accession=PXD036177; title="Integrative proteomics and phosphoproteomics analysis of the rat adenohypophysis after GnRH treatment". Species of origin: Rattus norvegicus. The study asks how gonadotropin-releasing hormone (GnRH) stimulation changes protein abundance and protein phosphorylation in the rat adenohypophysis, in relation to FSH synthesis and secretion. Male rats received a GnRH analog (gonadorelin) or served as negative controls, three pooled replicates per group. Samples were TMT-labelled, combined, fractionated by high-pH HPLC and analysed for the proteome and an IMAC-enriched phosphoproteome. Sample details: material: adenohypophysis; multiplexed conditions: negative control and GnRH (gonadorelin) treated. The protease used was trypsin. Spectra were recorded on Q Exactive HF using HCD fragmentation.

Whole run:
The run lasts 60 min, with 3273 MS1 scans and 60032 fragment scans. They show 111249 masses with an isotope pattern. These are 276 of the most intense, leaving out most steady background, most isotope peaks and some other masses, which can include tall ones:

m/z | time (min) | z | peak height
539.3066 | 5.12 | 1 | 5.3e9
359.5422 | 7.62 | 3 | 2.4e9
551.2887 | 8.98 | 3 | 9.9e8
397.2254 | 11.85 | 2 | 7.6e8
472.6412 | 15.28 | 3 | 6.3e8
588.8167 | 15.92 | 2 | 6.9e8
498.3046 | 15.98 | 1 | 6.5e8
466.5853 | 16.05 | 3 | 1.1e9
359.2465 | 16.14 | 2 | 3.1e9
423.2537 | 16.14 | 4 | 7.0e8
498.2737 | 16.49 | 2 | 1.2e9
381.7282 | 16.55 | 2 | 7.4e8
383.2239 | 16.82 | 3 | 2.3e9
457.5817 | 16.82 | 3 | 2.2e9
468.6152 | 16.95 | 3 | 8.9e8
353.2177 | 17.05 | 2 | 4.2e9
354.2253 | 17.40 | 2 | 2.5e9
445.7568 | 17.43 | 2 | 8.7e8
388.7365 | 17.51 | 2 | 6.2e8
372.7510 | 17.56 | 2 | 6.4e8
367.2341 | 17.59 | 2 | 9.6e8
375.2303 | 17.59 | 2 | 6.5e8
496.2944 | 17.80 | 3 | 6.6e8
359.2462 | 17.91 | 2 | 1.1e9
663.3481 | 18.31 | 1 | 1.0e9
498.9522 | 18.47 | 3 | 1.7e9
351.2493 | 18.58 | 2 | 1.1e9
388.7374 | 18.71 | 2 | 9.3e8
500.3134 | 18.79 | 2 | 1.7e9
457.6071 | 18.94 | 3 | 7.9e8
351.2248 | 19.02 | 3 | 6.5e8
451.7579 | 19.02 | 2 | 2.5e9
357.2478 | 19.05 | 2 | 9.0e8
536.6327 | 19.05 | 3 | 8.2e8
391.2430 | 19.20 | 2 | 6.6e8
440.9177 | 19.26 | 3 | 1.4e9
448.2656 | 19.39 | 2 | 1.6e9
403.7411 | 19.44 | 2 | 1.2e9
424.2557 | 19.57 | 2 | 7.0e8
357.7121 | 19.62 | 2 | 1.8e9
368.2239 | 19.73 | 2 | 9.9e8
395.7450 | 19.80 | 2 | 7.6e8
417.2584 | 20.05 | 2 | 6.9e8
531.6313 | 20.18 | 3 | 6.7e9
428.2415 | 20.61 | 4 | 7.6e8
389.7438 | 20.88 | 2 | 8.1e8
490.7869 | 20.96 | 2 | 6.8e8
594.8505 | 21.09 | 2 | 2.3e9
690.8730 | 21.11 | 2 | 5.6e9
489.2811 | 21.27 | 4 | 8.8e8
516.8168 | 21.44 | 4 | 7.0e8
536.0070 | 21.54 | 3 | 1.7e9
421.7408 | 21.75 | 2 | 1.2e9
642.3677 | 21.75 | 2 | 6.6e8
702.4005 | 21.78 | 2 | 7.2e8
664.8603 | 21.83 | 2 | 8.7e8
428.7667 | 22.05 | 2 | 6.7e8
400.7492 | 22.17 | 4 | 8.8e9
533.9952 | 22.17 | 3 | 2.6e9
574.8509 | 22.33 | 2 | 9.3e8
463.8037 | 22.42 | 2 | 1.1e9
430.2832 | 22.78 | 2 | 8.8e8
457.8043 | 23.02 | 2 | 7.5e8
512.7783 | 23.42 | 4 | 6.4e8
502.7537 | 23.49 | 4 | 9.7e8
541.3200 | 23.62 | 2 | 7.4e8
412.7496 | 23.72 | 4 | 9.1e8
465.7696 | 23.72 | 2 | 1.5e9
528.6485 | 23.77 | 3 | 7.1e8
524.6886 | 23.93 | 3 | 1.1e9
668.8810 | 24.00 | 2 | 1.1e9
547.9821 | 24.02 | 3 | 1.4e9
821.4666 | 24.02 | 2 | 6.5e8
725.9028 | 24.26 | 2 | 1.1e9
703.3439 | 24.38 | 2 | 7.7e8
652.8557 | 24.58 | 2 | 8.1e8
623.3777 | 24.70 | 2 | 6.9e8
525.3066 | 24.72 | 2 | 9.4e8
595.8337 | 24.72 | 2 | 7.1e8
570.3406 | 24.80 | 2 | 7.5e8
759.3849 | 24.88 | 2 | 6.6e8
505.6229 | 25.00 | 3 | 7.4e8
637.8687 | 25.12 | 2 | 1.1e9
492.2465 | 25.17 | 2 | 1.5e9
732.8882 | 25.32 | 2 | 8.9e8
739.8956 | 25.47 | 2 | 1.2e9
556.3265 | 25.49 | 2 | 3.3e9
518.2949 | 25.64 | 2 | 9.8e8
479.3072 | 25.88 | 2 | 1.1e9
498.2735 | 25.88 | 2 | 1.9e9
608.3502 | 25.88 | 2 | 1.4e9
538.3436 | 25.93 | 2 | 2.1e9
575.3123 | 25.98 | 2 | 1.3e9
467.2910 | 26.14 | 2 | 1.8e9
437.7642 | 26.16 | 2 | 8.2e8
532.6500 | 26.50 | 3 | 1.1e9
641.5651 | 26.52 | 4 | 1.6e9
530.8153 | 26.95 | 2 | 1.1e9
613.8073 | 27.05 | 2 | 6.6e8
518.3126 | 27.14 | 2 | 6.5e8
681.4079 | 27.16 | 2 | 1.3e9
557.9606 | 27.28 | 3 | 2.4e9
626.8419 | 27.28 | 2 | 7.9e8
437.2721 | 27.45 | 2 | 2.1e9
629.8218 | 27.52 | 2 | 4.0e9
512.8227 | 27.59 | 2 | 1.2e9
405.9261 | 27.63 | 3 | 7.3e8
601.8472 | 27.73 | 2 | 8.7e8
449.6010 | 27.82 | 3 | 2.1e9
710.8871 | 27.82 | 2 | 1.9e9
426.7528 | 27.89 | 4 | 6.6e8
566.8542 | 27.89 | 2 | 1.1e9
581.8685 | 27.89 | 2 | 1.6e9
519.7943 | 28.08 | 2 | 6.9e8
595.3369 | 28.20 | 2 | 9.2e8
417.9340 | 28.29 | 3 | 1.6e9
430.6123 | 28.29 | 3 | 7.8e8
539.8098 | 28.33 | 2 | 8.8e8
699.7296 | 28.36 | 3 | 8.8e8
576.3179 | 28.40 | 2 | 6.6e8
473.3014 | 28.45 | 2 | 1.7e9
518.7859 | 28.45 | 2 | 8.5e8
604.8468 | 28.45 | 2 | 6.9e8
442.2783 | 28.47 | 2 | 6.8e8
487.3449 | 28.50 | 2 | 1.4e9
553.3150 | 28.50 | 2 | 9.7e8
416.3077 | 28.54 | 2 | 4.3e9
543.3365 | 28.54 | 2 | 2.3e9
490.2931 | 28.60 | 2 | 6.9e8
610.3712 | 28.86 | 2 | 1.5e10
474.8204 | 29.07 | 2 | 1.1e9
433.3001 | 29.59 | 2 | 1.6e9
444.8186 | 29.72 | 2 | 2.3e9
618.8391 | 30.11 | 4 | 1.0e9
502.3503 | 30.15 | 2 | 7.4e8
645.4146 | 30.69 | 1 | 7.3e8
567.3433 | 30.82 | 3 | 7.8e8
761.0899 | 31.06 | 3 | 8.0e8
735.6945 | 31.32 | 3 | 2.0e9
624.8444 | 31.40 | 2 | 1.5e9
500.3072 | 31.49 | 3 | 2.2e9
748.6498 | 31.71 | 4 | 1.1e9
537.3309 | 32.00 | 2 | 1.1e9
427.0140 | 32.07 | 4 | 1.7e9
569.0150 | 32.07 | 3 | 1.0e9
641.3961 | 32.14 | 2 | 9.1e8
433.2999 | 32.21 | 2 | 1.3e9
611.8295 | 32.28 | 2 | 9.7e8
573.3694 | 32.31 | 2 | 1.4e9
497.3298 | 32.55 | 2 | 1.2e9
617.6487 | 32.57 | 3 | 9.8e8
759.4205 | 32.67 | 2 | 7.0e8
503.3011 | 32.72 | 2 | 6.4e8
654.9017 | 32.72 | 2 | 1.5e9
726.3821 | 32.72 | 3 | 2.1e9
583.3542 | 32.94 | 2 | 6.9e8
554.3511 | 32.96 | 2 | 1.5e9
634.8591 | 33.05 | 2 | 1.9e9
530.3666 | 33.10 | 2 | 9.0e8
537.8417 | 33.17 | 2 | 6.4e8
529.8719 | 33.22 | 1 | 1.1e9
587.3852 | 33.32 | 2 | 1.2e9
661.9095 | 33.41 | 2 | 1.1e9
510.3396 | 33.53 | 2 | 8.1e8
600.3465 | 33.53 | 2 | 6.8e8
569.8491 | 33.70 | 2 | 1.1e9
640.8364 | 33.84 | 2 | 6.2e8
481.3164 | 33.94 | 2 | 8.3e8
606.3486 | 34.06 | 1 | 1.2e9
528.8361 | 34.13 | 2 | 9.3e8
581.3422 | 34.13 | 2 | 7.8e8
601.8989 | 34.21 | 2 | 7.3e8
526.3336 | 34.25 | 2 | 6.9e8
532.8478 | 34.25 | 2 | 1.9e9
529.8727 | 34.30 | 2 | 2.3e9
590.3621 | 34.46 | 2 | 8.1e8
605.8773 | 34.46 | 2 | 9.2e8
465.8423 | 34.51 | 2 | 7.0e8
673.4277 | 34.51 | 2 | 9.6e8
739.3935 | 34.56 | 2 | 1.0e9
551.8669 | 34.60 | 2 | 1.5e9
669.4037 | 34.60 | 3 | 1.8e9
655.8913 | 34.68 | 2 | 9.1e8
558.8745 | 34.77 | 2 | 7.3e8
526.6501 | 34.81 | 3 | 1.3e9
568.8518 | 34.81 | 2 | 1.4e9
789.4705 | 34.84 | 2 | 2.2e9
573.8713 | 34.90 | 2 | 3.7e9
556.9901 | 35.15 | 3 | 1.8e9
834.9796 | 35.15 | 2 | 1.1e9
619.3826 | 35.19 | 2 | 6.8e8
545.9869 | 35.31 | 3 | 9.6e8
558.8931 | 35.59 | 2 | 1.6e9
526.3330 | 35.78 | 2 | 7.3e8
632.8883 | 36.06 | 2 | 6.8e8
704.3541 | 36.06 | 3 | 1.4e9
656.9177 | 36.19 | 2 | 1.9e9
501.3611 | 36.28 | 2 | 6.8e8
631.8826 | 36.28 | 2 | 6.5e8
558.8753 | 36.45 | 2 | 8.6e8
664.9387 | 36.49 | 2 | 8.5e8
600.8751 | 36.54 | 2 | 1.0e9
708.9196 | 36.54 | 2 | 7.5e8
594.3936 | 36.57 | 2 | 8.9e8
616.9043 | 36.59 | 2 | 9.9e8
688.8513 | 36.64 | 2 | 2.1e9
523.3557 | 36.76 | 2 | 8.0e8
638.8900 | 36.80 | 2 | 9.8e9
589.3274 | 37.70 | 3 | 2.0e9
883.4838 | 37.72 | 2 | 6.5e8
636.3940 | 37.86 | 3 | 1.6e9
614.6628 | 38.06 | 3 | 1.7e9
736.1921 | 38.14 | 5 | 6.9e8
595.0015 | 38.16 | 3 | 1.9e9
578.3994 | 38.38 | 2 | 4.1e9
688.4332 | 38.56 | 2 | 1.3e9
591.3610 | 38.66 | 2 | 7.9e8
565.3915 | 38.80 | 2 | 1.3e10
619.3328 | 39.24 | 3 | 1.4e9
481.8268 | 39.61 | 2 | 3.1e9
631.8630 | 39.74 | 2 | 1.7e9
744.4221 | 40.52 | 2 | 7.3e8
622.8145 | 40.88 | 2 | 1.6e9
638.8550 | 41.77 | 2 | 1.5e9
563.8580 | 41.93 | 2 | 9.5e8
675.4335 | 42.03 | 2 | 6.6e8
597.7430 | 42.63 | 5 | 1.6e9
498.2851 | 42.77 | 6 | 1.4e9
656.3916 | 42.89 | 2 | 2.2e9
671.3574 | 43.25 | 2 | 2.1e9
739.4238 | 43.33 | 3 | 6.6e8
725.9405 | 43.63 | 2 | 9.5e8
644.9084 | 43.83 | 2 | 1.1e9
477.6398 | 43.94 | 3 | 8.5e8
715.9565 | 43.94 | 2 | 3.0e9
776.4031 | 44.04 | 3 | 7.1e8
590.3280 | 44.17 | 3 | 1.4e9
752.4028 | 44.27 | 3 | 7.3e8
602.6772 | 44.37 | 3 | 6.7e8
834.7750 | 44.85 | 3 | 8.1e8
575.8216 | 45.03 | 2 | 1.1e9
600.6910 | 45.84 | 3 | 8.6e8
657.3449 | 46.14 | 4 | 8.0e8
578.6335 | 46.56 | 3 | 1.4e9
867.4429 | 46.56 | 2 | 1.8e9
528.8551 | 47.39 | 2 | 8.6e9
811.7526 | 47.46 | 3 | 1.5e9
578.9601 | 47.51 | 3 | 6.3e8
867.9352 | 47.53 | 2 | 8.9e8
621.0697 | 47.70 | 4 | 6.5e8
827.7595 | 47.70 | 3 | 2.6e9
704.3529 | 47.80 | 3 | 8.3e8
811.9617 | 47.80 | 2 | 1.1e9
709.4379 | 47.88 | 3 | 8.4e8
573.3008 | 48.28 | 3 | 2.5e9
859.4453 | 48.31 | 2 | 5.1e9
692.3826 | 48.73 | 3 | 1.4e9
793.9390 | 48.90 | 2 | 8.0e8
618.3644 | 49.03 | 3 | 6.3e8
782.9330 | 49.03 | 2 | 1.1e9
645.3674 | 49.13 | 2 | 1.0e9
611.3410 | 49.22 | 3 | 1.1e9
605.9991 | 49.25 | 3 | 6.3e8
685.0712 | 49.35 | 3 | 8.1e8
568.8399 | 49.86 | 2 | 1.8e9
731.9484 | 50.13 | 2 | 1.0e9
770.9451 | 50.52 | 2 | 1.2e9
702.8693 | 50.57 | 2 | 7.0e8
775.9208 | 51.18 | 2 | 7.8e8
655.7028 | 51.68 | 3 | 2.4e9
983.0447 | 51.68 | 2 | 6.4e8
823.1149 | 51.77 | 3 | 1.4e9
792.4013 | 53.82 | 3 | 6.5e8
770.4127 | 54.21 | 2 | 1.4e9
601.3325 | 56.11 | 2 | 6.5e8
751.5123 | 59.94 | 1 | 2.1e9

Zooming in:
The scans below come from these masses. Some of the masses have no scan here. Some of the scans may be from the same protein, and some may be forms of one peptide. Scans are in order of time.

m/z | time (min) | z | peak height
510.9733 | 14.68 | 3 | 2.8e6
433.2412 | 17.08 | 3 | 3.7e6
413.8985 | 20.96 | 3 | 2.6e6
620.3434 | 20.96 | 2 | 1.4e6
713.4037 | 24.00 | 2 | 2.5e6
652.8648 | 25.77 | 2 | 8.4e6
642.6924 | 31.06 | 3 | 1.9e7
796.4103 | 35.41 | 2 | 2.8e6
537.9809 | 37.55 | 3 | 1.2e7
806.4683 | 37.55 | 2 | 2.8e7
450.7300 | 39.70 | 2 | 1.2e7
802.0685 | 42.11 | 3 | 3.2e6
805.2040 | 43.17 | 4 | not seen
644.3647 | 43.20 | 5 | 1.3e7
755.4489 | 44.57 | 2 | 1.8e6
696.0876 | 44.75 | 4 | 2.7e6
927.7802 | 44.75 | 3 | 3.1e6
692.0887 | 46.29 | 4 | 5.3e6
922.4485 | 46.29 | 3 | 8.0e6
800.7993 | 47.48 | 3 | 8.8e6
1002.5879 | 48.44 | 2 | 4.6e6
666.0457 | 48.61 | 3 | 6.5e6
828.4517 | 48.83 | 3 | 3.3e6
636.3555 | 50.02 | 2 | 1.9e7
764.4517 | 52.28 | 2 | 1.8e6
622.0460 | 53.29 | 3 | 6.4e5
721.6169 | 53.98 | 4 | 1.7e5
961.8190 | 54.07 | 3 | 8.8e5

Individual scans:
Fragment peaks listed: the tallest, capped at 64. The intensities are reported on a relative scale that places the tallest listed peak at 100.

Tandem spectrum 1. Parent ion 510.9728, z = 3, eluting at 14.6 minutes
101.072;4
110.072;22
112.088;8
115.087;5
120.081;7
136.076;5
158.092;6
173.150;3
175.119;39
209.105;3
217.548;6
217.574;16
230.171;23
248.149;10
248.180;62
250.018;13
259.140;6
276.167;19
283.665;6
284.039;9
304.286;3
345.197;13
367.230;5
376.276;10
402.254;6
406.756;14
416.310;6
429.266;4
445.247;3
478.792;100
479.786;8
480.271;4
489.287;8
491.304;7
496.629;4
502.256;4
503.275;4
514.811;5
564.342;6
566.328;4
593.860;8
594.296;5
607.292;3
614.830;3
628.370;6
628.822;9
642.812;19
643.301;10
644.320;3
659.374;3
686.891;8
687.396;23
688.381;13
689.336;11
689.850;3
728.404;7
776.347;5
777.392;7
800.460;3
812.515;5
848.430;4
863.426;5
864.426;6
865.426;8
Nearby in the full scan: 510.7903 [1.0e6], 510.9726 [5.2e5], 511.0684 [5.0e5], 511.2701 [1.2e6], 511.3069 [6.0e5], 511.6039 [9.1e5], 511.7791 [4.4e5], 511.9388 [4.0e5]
What each peak is:
175.12	y1
276.17	y2
728.40	y6
593.86	y8^2+
345.20	b1
402.25	b3^2+
514.81	b5^2+
564.34	b6^2+
628.37	b7^2+
158.09	y1-NH3
259.14	y2-NH3
101.07	immonium Q
112.09	immonium R-NH3
230.17	whole tag
Proposed peptide: (tmt)-DTK(tmt)PQVQTR 0.99
Source protein: Periplakin (Ppl, A6K4P2)

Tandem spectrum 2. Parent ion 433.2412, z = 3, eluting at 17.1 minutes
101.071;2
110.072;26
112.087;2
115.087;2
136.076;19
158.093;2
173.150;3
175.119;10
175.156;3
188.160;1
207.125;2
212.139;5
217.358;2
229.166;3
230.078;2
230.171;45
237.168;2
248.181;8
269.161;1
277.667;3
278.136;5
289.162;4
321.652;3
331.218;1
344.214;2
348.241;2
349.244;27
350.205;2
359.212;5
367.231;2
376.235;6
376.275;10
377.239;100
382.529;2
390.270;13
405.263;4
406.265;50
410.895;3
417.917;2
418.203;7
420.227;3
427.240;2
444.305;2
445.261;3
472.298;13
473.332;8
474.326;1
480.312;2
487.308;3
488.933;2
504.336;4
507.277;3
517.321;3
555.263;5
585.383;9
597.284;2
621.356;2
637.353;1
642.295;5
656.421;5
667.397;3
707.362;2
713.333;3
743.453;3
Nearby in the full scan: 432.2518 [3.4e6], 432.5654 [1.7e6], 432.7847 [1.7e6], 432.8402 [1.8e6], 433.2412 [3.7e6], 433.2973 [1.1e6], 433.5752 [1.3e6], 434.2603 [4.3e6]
What each peak is:
175.12	y1
289.16	y2
418.20	y3
555.26	y4
278.14	y4^2+
642.30	y5
321.65	y5^2+
713.33	y6
359.21	b1
472.30	b2
585.38	b3
656.42	b4
743.45	b5
158.09	y1-NH3
331.22	a1
444.31	a2
427.24	parent-H2O^3+
110.07	immonium H
112.09	immonium R-NH3
230.17	whole tag
Proposed peptide: (tmt)-ELLASHENR 0.99
Source protein: Periplakin (Ppl, A6K4P2)

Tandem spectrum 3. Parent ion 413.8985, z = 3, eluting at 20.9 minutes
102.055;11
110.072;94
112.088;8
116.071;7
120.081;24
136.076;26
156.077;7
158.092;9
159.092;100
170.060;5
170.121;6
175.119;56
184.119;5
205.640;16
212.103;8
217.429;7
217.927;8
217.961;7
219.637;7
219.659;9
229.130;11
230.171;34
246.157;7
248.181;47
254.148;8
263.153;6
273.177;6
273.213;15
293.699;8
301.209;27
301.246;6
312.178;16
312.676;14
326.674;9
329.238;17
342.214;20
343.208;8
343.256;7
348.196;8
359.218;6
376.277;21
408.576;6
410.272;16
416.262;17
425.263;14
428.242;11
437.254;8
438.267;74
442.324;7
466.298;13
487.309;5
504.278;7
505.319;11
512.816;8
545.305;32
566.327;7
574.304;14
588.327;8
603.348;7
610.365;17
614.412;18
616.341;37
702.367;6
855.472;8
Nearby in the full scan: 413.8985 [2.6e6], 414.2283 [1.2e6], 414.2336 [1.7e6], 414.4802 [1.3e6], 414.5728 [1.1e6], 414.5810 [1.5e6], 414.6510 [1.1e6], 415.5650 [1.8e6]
What each peak is:
175.12	y1
246.16	y2
416.26	y4
545.31	y5
616.34	y6
301.21	b1
438.27	b2
219.64	b2^2+
312.68	b3^2+
348.20	b4^2+
158.09	y1-NH3
229.13	y2-NH3
273.21	a1
410.27	a2
102.06	immonium E
110.07	immonium H
112.09	immonium R-NH3
159.09	immonium W
230.17	whole tag
Proposed peptide: (tmt)-AHWAEAVAR 0.99
Source protein: Exocyst complex component 3-like 2 (Exoc3l2, A0ABK0LK26)

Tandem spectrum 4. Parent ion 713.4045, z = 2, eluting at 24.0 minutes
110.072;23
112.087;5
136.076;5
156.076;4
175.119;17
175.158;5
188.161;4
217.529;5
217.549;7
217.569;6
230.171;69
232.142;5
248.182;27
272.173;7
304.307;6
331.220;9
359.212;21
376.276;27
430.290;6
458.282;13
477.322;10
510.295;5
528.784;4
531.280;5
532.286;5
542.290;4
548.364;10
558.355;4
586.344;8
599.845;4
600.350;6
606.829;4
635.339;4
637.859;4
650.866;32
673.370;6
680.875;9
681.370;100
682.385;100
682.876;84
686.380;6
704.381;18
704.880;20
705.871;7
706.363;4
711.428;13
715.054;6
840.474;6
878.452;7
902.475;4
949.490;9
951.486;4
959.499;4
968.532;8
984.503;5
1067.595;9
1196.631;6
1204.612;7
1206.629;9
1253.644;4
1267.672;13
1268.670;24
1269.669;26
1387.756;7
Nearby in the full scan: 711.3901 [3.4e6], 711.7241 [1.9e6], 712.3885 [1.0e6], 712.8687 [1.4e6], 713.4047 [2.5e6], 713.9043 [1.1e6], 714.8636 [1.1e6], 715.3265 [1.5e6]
What each peak is:
376.28	y1
477.32	y2
548.36	y3
711.43	y4
840.47	y5
968.53	y6
1067.60	y7
359.21	b1
458.28	b2
586.34	b3
878.45	b5
949.49	b6
331.22	a1
430.29	a2
558.36	a3
136.08	immonium Y
230.17	whole tag
Proposed peptide: (tmt)-EVQEYATK(tmt) 0.99
Source protein: Intraflagellar transport 88 (Ift88, A0A096MK92)

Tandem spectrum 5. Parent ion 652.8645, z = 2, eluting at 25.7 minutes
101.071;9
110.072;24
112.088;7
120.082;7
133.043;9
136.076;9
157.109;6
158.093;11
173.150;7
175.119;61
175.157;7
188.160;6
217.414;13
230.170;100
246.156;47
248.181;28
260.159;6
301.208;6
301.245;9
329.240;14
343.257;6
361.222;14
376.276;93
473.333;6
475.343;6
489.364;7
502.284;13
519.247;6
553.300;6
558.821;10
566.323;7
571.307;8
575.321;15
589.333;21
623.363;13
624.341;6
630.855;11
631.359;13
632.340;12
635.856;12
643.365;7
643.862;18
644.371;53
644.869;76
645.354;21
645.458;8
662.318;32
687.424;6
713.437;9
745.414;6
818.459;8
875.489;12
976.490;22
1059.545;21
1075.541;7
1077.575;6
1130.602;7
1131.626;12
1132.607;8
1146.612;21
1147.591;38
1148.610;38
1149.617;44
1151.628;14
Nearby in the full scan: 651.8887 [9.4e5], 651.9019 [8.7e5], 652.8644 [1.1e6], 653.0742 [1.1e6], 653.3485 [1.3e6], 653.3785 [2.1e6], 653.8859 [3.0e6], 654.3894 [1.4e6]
What each peak is:
175.12	y1
246.16	y2
976.49	y10
329.24	b1
687.42	b5
818.46	b6
875.49	b7
1130.60	b10
157.11	y1-H2O
158.09	y1-NH3
301.25	a1
643.86	parent-H2O^2+
112.09	immonium R-NH3
230.17	whole tag
Proposed peptide: (tmt)-VGTVTMGPSAR 0.99
Source protein: Mediator of RNA polymerase II transcription subunit 20 (Med20, Q5XIE9)

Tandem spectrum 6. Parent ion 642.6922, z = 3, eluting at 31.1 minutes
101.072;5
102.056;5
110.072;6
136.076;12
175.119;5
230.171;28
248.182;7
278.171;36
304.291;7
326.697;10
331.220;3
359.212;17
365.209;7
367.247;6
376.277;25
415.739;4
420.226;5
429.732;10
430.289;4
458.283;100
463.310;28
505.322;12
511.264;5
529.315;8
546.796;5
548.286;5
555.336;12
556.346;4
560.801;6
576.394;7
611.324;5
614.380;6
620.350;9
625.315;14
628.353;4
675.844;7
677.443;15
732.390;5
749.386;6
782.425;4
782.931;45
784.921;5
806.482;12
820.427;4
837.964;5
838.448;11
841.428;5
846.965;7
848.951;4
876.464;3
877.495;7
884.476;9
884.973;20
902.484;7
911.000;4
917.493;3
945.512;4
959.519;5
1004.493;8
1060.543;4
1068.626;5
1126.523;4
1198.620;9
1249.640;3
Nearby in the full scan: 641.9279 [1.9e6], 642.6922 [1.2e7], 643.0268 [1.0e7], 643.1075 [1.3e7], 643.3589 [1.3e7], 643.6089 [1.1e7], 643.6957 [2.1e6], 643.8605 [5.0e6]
What each peak is:
376.28	y1
463.31	y2
576.39	y3
677.44	y4
806.48	y5
1068.63	y7
359.21	b1
458.28	b2
614.38	b3
365.21	b4^2+
429.73	b5^2+
511.26	b6^2+
560.80	b7^2+
1249.64	b8
625.32	b8^2+
675.84	b9^2+
732.39	b10^2+
841.43	b5-NH3
1004.49	b6-NH3
331.22	a1
430.29	a2
102.06	immonium E
136.08	immonium Y
230.17	whole tag
Proposed peptide: (tmt)-EVRDEYVETLSK(tmt) 0.99
Source protein: Vacuolar protein sorting-associated protein 52 homolog (Vps52, O55166)

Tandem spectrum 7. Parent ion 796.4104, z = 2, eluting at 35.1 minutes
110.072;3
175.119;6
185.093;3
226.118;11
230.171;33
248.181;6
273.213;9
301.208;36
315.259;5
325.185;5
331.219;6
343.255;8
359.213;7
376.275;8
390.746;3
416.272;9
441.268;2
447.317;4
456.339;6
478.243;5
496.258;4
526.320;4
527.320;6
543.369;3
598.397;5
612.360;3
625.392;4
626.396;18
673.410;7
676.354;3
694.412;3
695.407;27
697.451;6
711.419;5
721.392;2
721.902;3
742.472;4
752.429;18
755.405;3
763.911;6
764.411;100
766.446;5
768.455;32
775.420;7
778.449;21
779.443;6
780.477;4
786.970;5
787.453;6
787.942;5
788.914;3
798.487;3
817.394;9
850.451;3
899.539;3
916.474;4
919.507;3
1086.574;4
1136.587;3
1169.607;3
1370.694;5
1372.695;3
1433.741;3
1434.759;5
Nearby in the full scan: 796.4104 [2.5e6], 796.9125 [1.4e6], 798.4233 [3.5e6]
What each peak is:
175.12	y1
817.39	y8
916.47	y9
1086.57	y11
359.21	b1
676.35	b4
775.42	b5
1169.61	y12-CH4SO
612.36	b4-CH4SO
331.22	a1
764.41	parent-CH4SO^2+
230.17	whole tag
Proposed peptide: (tmt)-EM(ox)GIVPSWGGASR 0.90
Source protein: Ethylmalonyl-CoA decarboxylase (Echdc1, Q6AYG5)

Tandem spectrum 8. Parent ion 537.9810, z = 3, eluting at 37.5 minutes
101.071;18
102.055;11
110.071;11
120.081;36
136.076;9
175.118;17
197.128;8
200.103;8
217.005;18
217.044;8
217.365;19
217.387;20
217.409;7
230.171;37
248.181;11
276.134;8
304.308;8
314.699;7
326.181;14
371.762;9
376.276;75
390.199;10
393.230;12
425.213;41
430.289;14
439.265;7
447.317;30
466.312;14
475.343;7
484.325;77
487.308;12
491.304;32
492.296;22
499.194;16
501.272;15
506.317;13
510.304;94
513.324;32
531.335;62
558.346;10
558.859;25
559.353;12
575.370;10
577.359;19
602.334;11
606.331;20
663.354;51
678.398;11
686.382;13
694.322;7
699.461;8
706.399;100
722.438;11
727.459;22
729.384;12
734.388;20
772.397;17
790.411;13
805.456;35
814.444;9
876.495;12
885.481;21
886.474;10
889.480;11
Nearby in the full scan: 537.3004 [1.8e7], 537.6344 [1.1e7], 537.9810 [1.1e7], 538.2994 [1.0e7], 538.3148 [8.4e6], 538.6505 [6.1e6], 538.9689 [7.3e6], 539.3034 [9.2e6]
What each peak is:
376.28	y1
447.32	y2
575.37	y3
722.44	y4
487.31	b3
602.33	b4
790.41	b6
889.48	b7
430.29	y2-NH3
558.35	y3-NH3
772.40	b6-H2O
101.07	immonium Q
120.08	immonium F
230.17	whole tag
559.35	y3-NH3 13C
Proposed peptide: (tmt)-SGIDSTVFQAK(tmt) at M+1 0.99
Source protein: Nuclear pore complex protein Nup153 (Nup153, P49791)

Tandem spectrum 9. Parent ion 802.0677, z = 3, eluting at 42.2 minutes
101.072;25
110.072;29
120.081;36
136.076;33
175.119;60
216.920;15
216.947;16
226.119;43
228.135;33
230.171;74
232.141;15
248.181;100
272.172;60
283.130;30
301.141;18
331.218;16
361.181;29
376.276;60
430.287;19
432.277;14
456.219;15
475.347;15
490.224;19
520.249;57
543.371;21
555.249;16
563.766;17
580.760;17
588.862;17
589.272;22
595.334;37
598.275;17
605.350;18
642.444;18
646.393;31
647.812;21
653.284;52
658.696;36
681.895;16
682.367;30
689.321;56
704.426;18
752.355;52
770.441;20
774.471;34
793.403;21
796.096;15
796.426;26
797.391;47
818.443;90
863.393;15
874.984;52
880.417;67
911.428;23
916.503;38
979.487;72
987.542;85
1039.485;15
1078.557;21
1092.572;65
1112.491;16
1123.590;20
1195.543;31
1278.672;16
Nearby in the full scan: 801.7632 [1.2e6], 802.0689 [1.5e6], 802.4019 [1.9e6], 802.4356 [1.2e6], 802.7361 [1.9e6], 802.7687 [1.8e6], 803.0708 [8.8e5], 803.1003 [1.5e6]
What each peak is:
175.12	y1
361.18	y3
490.22	y4
653.28	y5
752.36	y6
880.42	y7
979.49	y8
1092.57	y9
1278.67	y11
331.22	b1
595.33	b3
682.37	b4
797.39	b5
911.43	b6
1039.49	b7
863.39	y7-NH3
1195.54	b9-H2O
101.07	immonium Q
136.08	immonium Y
230.17	whole tag
Proposed peptide: (tmt)-TTYSDNQSSVLVQVYEGER 0.99
Source protein: Heat shock-related 70 kDa protein 2 (Hspa2, P14659)

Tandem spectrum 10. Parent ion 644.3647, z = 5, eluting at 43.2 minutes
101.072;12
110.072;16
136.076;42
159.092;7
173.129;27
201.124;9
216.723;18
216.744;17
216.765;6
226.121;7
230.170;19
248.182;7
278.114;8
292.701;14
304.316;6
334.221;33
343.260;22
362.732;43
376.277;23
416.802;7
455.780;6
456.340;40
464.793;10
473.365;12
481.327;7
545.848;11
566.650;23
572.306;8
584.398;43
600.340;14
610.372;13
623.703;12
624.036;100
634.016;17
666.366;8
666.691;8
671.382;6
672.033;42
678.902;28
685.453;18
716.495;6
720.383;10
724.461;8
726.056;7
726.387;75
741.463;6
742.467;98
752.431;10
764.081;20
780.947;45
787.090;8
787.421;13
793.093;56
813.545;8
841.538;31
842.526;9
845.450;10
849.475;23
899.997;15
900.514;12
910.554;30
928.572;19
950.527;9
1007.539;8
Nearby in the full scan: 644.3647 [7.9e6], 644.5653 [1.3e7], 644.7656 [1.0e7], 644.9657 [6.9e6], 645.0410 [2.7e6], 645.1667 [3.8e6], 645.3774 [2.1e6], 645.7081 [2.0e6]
What each peak is:
376.28	y1
416.80	y3^2+
481.33	y4^2+
545.85	y5^2+
610.37	y6^2+
678.90	y7^2+
752.43	y8^2+
780.95	y9^2+
849.48	y10^2+
566.65	y10^3+
900.00	y11^2+
600.34	y11^3+
950.53	y12^2+
634.02	y12^3+
1007.54	y13^2+
672.03	y13^3+
726.39	y14^3+
764.08	y15^3+
793.09	y16^3+
343.26	b1
456.34	b2
584.40	b3
685.45	b4
742.47	b5
841.54	b6
928.57	b7
724.46	b5-H2O
910.55	b7-H2O
813.55	a6
173.13	internal-SL-CO
201.12	internal-SL
278.11	internal-YN
101.07	immonium Q
110.07	immonium H
136.08	immonium Y
230.17	whole tag
Proposed peptide: (tmt)-ILQTGVSLYNTTHGFHEEEVK(tmt)K(tmt) 0.99
Source protein: Ethylmalonyl-CoA decarboxylase (Echdc1, Q6AYG5)

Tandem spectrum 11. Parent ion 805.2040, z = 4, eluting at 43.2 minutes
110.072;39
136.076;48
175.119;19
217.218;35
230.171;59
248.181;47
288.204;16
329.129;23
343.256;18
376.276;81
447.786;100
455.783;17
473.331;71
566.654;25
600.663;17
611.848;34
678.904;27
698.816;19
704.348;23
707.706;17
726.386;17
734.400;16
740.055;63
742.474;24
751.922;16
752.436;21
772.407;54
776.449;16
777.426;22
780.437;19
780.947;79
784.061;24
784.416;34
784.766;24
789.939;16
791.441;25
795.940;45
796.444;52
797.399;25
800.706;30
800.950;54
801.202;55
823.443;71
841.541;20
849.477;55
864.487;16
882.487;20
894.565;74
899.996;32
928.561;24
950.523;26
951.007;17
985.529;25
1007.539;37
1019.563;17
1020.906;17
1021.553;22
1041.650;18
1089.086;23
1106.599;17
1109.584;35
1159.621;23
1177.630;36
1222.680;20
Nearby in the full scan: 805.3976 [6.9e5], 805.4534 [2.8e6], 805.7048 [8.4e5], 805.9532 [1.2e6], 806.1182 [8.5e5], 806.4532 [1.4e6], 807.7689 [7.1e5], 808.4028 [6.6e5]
The same neutral mass as scan 10, at another charge and at about the same time. The peaks in common include scan 10's y8^2+, y9^2+, y10^2+, y10^3+, y11^2+, y12^2+, y13^2+ and y14^3+.
What each peak is:
376.28	y1
678.90	y7^2+
752.44	y8^2+
780.95	y9^2+
849.48	y10^2+
566.65	y10^3+
900.00	y11^2+
950.52	y12^2+
1007.54	y13^2+
1089.09	y14^2+
726.39	y14^3+
343.26	b1
742.47	b5
841.54	b6
928.56	b7
1041.65	b8
800.71	parent-H2O^4+
800.95	parent-NH3^4+
110.07	immonium H
136.08	immonium Y
230.17	whole tag
801.20	parent-NH3^4+ 13C
Proposed peptide: (tmt)-ILQTGVSLYNTTHGFHEEEVK(tmt)K(tmt) 0.99
Source protein: Ethylmalonyl-CoA decarboxylase (Echdc1, Q6AYG5)

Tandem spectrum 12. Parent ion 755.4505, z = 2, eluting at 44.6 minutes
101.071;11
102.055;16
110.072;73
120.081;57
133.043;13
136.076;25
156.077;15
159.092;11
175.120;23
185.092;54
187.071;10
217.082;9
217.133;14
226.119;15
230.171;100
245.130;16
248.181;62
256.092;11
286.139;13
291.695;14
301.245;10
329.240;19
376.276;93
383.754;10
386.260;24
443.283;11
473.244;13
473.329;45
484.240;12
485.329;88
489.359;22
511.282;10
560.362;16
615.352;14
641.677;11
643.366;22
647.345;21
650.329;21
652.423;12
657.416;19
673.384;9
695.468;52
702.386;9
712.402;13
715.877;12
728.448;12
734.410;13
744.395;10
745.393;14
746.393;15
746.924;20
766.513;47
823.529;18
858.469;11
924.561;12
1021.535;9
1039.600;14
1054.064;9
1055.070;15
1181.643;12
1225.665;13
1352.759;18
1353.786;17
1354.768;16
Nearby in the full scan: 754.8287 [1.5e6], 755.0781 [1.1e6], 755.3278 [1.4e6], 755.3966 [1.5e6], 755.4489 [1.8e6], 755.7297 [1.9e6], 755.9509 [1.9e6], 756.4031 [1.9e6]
What each peak is:
376.28	y1
489.36	y2
652.42	y3
1181.64	y8
329.24	b1
443.28	b2
745.39	b5
858.47	b6
1021.54	b7
301.25	a1
746.92	parent-NH3^2+
136.08	immonium Y
230.17	whole tag
Proposed peptide: (tmt)-VNMGNIYLK(tmt) 0.99
Source protein: Intraflagellar transport 88 (Ift88, A0A096MK92)

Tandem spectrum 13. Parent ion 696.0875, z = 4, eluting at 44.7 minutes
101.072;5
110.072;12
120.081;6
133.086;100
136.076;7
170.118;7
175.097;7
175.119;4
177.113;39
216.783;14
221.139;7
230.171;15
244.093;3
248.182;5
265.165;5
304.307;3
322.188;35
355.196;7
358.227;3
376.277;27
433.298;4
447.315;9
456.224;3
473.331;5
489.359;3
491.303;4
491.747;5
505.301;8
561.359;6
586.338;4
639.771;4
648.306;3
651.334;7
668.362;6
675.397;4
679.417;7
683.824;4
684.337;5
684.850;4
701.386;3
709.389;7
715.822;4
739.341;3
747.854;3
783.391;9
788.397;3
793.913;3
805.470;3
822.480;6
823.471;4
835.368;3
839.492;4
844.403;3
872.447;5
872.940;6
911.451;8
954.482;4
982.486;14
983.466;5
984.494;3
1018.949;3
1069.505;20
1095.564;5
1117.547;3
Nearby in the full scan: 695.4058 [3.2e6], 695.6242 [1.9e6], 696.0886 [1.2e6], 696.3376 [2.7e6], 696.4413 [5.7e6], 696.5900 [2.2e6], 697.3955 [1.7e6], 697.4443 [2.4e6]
What each peak is:
376.28	y1
447.32	y2
561.36	y3
675.40	y4
715.82	y11^2+
358.23	b1
505.30	b2
668.36	b3
783.39	b4
911.45	b5
982.49	b6
1095.56	b7
683.82	y11-CH4SO^2+
835.37	y13-NH3^2+
651.33	b3-NH3
101.07	immonium Q
120.08	immonium F
136.08	immonium Y
230.17	whole tag
Proposed peptide: (tmt)-QFYDQALQQAVM(ox)DDDANNAK(tmt) + a sodium ion in place of a proton (+21.982 Da) (site open) 0.90
Source protein: CD81 antigen (Cd81, Q62745)

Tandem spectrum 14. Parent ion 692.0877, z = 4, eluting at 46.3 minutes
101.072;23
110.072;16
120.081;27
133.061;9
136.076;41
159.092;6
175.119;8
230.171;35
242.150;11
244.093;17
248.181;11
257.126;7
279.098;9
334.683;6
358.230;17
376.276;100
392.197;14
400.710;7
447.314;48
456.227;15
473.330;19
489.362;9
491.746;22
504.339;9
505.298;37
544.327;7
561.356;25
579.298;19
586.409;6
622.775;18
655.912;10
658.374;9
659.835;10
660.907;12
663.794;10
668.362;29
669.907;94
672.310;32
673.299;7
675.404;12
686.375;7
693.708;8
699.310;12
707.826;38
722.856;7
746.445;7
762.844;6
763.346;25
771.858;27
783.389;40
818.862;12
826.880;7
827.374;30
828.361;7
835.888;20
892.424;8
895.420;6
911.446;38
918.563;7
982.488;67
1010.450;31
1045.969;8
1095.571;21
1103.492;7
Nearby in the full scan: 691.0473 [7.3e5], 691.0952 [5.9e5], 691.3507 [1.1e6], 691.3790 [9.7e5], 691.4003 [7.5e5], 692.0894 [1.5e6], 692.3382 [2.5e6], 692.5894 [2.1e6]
Compared with scan 13, the neutral mass is about 16.00 Da lighter. Recurring here: that scan's b4, b5, b6, b7, y1, y2, y3 and y4. Moved by the same mass, divided by the ion's charge: that scan's y11^2+ to 707.83.
What each peak is:
376.28	y1
447.31	y2
561.36	y3
675.40	y4
746.45	y5
622.78	y9^2+
672.31	y10^2+
707.83	y11^2+
771.86	y12^2+
835.89	y13^2+
892.42	y14^2+
358.23	b1
505.30	b2
668.36	b3
783.39	b4
911.45	b5
982.49	b6
1095.57	b7
544.33	y3-NH3
658.37	y4-NH3
663.79	y10-NH3^2+
699.31	y11-NH3^2+
763.35	y12-NH3^2+
826.88	y13-H2O^2+
827.37	y13-NH3^2+
242.15	internal-LQ
244.09	internal-DQ
257.13	internal-QQ
279.10	internal-YD
101.07	immonium Q
120.08	immonium F
136.08	immonium Y
230.17	whole tag
Proposed peptide: (tmt)-QFYDQALQQAVMDDDANNAK(tmt) + a sodium ion in place of a proton (+21.982 Da) (site open) 0.90
Source protein: CD81 antigen (Cd81, Q62745)

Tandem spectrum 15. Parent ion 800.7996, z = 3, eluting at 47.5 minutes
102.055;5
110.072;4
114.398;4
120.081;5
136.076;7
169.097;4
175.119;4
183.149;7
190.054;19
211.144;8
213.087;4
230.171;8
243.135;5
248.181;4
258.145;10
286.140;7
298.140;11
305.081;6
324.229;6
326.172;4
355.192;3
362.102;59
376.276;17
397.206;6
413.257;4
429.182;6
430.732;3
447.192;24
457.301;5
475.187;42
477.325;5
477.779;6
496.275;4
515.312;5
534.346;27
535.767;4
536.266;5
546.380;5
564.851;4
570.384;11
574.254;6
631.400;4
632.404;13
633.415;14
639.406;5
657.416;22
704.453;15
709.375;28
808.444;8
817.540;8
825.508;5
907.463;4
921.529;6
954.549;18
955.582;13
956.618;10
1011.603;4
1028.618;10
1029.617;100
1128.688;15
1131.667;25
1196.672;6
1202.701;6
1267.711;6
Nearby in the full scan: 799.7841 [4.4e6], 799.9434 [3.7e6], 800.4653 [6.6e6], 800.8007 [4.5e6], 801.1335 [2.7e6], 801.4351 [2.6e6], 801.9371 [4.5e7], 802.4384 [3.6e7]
What each peak is:
175.12	y1
709.38	y6
355.19	y6^2+
808.44	y7
921.53	y8
1131.67	y10
1202.70	y11
457.30	b3
570.38	b4
657.42	b5
825.51	b7
954.55	b8
1196.67	b10
1267.71	b11
639.41	b5-H2O
298.14	internal-PAE
324.23	internal-PIL
102.06	immonium E
110.07	immonium H
230.17	whole tag
Proposed peptide: (tmt)-GAVISPAELEAPILVPHTAQR at M+2 0.99
Source protein: Vacuolar protein sorting-associated protein 52 homolog (Vps52, O55166)

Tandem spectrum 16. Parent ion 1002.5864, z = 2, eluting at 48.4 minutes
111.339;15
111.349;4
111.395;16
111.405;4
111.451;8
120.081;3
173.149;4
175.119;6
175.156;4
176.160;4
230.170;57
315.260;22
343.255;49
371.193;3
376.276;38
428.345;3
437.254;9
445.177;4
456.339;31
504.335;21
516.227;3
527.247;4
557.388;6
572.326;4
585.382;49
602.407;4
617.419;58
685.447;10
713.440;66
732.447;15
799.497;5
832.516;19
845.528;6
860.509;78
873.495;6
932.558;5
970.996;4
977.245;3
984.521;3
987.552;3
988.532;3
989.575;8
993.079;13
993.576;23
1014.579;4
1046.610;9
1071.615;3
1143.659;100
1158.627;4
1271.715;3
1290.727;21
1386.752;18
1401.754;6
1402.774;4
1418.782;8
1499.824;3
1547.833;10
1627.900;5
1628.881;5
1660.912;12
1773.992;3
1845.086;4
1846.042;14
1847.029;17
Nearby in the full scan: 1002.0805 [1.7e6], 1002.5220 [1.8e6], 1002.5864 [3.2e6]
What each peak is:
376.28	y1
504.34	y2
617.42	y3
732.45	y4
845.53	y5
932.56	y6
989.58	y7
1046.61	y8
1143.66	y9
572.33	y9^2+
1290.73	y10
1418.78	y11
1547.83	y12
1660.91	y13
343.26	b1
456.34	b2
585.38	b3
713.44	b4
860.51	b5
1014.58	b7
1071.62	b8
1158.63	b9
1271.72	b10
1386.75	b11
1499.82	b12
1627.90	b13
1401.75	y11-NH3
315.26	a1
428.35	a2
557.39	a3
685.45	a4
832.52	a5
993.08	parent-H2O^2+
993.58	parent-NH3^2+
371.19	internal-LEQ
527.25	internal-PGGSID
120.08	immonium F
230.17	whole tag
Proposed peptide: (tmt)-ILEQFPGGSIDLQK(tmt) at M+1 0.99
Source protein: Ethylmalonyl-CoA decarboxylase (Echdc1, Q6AYG5)

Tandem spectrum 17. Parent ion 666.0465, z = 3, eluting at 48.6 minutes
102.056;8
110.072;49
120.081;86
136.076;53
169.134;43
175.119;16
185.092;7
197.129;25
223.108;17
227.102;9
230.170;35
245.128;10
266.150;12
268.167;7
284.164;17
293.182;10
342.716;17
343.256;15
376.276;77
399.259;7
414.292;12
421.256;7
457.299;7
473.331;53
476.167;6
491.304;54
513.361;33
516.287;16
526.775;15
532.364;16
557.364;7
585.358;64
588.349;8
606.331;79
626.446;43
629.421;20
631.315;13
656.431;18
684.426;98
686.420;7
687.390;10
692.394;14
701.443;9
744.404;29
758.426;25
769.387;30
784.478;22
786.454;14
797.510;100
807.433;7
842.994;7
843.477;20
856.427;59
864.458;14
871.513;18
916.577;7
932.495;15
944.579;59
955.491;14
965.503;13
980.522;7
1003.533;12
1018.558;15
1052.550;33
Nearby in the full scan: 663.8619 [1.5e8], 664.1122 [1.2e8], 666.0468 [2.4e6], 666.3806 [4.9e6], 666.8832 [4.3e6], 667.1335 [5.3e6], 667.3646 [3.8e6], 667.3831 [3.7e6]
What each peak is:
376.28	y1
491.30	y2
606.33	y3
856.43	y5
955.49	y6
1052.55	y7
526.78	y7^2+
343.26	b1
457.30	b2
585.36	b3
684.43	b4
797.51	b5
944.58	b6
557.36	a3
656.43	a4
169.13	internal-PV-CO
197.13	internal-PV
245.13	internal-FP
266.15	internal-PVS-H2O
284.16	internal-PVS
120.08	immonium F
136.08	immonium Y
230.17	whole tag
Proposed peptide: (tmt)-LNQVIFPVSYN(deam)DK(tmt) 0.99
Source protein: N-alpha-acetyltransferase 50 (Naa50, A0A8I5ZQ10)

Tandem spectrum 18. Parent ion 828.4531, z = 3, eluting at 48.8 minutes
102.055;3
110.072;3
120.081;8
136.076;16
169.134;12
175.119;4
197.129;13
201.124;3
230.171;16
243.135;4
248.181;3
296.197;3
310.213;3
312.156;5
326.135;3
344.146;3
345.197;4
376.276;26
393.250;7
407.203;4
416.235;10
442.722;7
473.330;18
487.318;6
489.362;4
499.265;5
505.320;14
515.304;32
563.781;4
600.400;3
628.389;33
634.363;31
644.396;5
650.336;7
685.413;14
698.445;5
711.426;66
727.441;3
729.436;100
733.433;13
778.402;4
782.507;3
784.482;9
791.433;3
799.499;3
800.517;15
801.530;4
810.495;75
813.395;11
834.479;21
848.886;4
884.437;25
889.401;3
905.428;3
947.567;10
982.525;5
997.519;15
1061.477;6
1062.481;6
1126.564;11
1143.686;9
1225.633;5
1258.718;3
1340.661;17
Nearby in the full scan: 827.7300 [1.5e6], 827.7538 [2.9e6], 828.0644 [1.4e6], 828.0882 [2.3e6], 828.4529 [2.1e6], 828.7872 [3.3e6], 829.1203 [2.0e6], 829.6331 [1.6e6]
What each peak is:
376.28	y1
505.32	y2
634.36	y3
733.43	y4
834.48	y5
947.57	y6
1143.69	y8
1258.72	y9
650.34	b3
813.40	b4
884.44	b5
997.52	b6
1126.56	b7
1225.63	b8
1340.66	b9
515.30	y7-NH3^2+
310.21	internal-PVL
312.16	internal-VDP
326.14	internal-EVD-H2O
344.15	internal-EVD
102.06	immonium E
136.08	immonium Y
230.17	whole tag
Proposed peptide: (tmt)-EQYYAIEVDPVLTVEEK(tmt) 0.99
Source protein: 5'-nucleotidase (Nt5c3a, A6K120)

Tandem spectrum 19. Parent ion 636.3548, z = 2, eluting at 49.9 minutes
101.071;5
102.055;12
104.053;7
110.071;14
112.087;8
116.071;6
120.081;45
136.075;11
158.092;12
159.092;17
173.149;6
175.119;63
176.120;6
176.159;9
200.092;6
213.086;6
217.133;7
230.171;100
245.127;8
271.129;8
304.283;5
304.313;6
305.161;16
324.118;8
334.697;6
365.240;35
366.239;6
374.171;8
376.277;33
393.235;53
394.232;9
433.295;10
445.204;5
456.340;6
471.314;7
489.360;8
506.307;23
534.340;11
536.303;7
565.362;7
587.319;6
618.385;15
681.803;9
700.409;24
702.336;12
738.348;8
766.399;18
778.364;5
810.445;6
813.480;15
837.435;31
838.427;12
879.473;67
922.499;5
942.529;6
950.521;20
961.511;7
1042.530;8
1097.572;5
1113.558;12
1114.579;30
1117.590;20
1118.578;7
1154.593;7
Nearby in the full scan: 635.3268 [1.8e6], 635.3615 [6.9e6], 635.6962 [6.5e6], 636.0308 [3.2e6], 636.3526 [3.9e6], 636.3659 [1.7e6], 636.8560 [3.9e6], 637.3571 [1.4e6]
What each peak is:
175.12	y1
506.31	y4
879.47	y7
393.24	b1
766.40	b4
837.44	b5
950.52	b6
158.09	y1-NH3
305.16	y2-NH3
365.24	a1
217.13	internal-PF-CO
245.13	internal-PF
374.17	internal-PFE
102.06	immonium E
112.09	immonium R-NH3
120.08	immonium F
136.08	immonium Y
230.17	whole tag
Proposed peptide: (tmt)-YPFEALFR 0.95
Source protein: Vacuolar protein sorting-associated protein 52 homolog (Vps52, O55166)

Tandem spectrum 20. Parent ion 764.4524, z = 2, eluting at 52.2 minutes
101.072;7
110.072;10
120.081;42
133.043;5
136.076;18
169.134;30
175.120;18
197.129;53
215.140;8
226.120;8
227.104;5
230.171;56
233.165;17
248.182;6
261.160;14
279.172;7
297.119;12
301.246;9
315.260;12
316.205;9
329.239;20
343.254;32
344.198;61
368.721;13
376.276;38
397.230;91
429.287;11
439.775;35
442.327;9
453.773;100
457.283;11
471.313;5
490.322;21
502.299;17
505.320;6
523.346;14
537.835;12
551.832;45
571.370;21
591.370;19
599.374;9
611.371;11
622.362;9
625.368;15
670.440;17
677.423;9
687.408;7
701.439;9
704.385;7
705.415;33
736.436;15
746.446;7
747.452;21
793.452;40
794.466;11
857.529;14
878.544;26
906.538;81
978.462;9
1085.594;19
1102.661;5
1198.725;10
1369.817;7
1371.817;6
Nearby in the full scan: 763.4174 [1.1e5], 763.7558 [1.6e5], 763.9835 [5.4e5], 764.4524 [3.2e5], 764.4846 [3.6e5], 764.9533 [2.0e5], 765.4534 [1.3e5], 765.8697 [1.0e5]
What each peak is:
279.17	y2
622.36	y5
343.25	b1
471.31	b2
599.37	b3
736.44	b4
793.45	b5
397.23	b5^2+
906.54	b6
453.77	b6^2+
502.30	b7^2+
1102.66	b8
551.83	b8^2+
625.37	b9^2+
261.16	y2-H2O
315.26	a1
571.37	a3
878.54	a6
169.13	internal-PV-CO
197.13	internal-PV
344.20	internal-PVF
457.28	internal-IPVF
101.07	immonium Q
110.07	immonium H
120.08	immonium F
230.17	whole tag
Proposed peptide: (tmt)-LQQHGIPVFIF 0.99
Source protein: 5'-nucleotidase (Nt5c3a, A6K120)

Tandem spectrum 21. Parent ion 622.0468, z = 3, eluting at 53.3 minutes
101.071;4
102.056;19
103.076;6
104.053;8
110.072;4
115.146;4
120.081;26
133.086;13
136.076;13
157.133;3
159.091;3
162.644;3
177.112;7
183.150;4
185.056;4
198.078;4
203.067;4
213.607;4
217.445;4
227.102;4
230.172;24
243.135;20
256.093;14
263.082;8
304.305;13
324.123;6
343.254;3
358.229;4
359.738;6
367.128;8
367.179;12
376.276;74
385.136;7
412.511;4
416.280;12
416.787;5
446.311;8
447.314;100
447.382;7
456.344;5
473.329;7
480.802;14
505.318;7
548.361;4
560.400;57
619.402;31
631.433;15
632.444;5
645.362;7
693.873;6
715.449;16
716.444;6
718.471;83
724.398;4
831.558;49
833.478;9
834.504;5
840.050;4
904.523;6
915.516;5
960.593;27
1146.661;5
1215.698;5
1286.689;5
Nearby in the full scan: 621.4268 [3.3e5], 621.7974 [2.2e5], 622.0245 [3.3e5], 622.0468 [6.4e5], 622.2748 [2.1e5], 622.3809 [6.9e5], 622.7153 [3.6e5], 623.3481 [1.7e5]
What each peak is:
376.28	y1
447.31	y2
560.40	y3
631.43	y4
359.74	y5^2+
833.48	y6
904.52	y7
343.25	b1
456.34	b2
619.40	b3
718.47	b4
831.56	b5
960.59	b6
1146.66	b8
1215.70	b9-H2O
185.06	internal-DS-H2O
203.07	internal-DS
243.14	internal-LE
102.06	immonium E
136.08	immonium Y
230.17	whole tag
Proposed peptide: (tmt)-LLYVLEADSAIAK(tmt) 0.99
Source protein: Periplakin (Ppl, A6K4P2)

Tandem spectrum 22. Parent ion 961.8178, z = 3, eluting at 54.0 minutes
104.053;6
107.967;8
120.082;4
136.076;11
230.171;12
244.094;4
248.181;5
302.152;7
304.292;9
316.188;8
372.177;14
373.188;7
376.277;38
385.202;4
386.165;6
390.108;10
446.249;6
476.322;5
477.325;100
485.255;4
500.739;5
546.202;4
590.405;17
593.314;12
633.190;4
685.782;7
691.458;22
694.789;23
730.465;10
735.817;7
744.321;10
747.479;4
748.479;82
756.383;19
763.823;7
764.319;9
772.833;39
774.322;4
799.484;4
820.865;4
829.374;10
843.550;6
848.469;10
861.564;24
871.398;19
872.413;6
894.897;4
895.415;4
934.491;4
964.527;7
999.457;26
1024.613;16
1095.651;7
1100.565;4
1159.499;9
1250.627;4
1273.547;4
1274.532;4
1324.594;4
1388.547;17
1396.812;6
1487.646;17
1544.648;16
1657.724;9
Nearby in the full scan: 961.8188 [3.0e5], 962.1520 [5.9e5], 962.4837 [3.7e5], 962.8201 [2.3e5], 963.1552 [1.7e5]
What each peak is:
376.28	y1
477.33	y2
590.41	y3
691.46	y4
748.48	y5
861.56	y6
1024.61	y7
1095.65	y8
1396.81	y11
446.25	b2
593.31	b3
756.38	b4
871.40	b5
999.46	b6
1159.50	b7
1273.55	b8
1388.55	b9
1487.65	b10
1544.65	b11
1657.72	b12
730.47	y5-H2O
843.55	y6-H2O
934.49	y15-NH3^2+
244.09	internal-DQ
302.15	internal-GLM
316.19	internal-TIT
373.19	internal-GLMA
390.11	internal-C(cam)ND
104.05	immonium M
120.08	immonium F
136.08	immonium Y
230.17	whole tag
Proposed peptide: (tmt)-TDFYDQC(cam)NDVGLMAYLGTITK(tmt) 0.99
Source protein: COP9 signalosome complex subunit 6 (Cops6, A0ABK0L7E1)

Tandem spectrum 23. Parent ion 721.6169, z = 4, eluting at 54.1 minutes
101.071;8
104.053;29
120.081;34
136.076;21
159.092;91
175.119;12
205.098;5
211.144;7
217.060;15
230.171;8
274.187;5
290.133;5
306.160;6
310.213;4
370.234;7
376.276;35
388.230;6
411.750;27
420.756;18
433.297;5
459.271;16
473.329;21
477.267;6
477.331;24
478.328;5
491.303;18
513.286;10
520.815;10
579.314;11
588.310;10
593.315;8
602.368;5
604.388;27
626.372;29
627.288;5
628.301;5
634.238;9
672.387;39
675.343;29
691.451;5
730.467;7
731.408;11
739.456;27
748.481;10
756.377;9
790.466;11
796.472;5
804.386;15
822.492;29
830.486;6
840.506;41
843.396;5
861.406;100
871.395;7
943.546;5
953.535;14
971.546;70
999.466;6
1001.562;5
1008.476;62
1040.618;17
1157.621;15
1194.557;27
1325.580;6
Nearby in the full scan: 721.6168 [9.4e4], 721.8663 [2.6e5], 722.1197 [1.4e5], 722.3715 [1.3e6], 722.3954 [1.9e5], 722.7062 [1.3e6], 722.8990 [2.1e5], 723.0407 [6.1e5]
Same neutral mass as scan 22, at another charge and at about the same time. The peaks in common include scan 22's b3, b4, b5, b6, y1, y2, y4 and y5.
What each peak is:
376.28	y1
477.33	y2
691.45	y4
748.48	y5
593.32	b3
756.38	b4
871.40	b5
999.47	b6
730.47	y5-H2O
101.07	immonium Q
104.05	immonium M
120.08	immonium F
136.08	immonium Y
230.17	whole tag
Proposed peptide: (tmt)-TDFYDQC(cam)NDVGLMAYLGTITK(tmt) 0.90
Source protein: COP9 signalosome complex subunit 6 (Cops6, A0ABK0L7E1)
Probably mixed in: (tmt)-GPELLTMWFGESEANVR/3 at m/z 722.37, with y1 175.12, y2 274.19, y3 388.23, y4 459.27, b3 513.29, y5 588.31, b4 626.37, y6 675.34, b5 739.46, y7 804.39, b6 840.51, y8 861.41, b7 971.55, y9 1008.48, b8 1157.62, y10 1194.56

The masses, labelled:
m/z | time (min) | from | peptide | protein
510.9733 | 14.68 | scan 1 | (tmt)-DTK(tmt)PQVQTR | Ppl
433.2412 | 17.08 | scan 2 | (tmt)-ELLASHENR | Ppl
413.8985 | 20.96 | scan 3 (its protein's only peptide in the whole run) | (tmt)-AHWAEAVAR | Exoc3l2 (rests on one peptide)
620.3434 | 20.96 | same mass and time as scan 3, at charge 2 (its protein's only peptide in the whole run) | (tmt)-AHWAEAVAR | Exoc3l2 (rests on one peptide)
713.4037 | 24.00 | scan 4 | (tmt)-EVQEYATK(tmt) | Ift88
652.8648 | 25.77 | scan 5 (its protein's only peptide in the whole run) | (tmt)-VGTVTMGPSAR | Med20 (rests on one peptide)
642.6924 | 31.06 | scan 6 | (tmt)-EVRDEYVETLSK(tmt) | Vps52
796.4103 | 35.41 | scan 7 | (tmt)-EM(ox)GIVPSWGGASR | Echdc1
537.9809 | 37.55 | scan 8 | (tmt)-SGIDSTVFQAK(tmt) at M+1 | Nup153
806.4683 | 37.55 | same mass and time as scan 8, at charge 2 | (tmt)-SGIDSTVFQAK(tmt) at M+1 | Nup153
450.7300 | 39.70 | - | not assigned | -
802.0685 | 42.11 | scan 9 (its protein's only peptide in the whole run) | (tmt)-TTYSDNQSSVLVQVYEGER | Hspa2 (rests on one peptide)
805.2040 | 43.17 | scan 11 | (tmt)-ILQTGVSLYNTTHGFHEEEVK(tmt)K(tmt) | Echdc1
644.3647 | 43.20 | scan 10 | (tmt)-ILQTGVSLYNTTHGFHEEEVK(tmt)K(tmt) | Echdc1
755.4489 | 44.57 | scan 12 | (tmt)-VNMGNIYLK(tmt) | Ift88
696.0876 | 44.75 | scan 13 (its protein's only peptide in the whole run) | (tmt)-QFYDQALQQAVM(ox)DDDANNAK(tmt) and a sodium ion in place of a proton (+21.982 Da), position not fixed by the fragments | Cd81 (rests on one peptide)
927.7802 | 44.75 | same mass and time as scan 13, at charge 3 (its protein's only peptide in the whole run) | (tmt)-QFYDQALQQAVM(ox)DDDANNAK(tmt) and a sodium ion in place of a proton (+21.982 Da), position not fixed by the fragments | Cd81 (rests on one peptide)
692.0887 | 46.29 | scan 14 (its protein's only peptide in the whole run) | (tmt)-QFYDQALQQAVMDDDANNAK(tmt) with a sodium ion in place of a proton (+21.982 Da) (unlocalised) | Cd81 (rests on one peptide)
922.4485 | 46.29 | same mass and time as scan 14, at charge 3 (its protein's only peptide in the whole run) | (tmt)-QFYDQALQQAVMDDDANNAK(tmt), carrying a sodium ion in place of a proton (+21.982 Da) at an undetermined site | Cd81 (rests on one peptide)
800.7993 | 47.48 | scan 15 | (tmt)-GAVISPAELEAPILVPHTAQR at M+2 | Vps52
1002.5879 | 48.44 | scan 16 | (tmt)-ILEQFPGGSIDLQK(tmt) at M+1 | Echdc1
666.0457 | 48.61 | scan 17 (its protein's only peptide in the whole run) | (tmt)-LNQVIFPVSYN(deam)DK(tmt) | Naa50 (rests on one peptide)
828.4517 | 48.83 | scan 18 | (tmt)-EQYYAIEVDPVLTVEEK(tmt) | Nt5c3a
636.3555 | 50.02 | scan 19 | (tmt)-YPFEALFR | Vps52
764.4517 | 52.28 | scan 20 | (tmt)-LQQHGIPVFIF | Nt5c3a
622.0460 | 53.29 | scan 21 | (tmt)-LLYVLEADSAIAK(tmt) | Ppl
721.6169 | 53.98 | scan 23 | (tmt)-TDFYDQC(cam)NDVGLMAYLGTITK(tmt) | Cops6
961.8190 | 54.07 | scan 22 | (tmt)-TDFYDQC(cam)NDVGLMAYLGTITK(tmt) | Cops6

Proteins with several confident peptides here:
- Scans 1, 2 and 21: 3 peptides of Periplakin (Ppl, A6K4P2). These scans cover residues 81-93, 624-632 and 1279-1287 of its 1754 residues.
- Scans 4 and 12: 2 peptides of Intraflagellar transport 88 (Ift88, A0A096MK92). These scans cover residues 237-245 and 706-713 of its 825 residues.
- Scans 6, 15 and 19: 3 peptides of Vacuolar protein sorting-associated protein 52 homolog (Vps52, O55166). These scans cover residues 283-294, 351-371 and 376-383 of its 723 residues.
- Scans 7, 10, 11 and 16: 3 peptides of Ethylmalonyl-CoA decarboxylase (Echdc1, Q6AYG5). These scans cover residues 16-51 and 178-190 of its 299 residues.
- Scans 18 and 20: 2 peptides of 5'-nucleotidase (Nt5c3a, A6K120). These scans cover residues 124-140 and 187-197 of its 331 residues.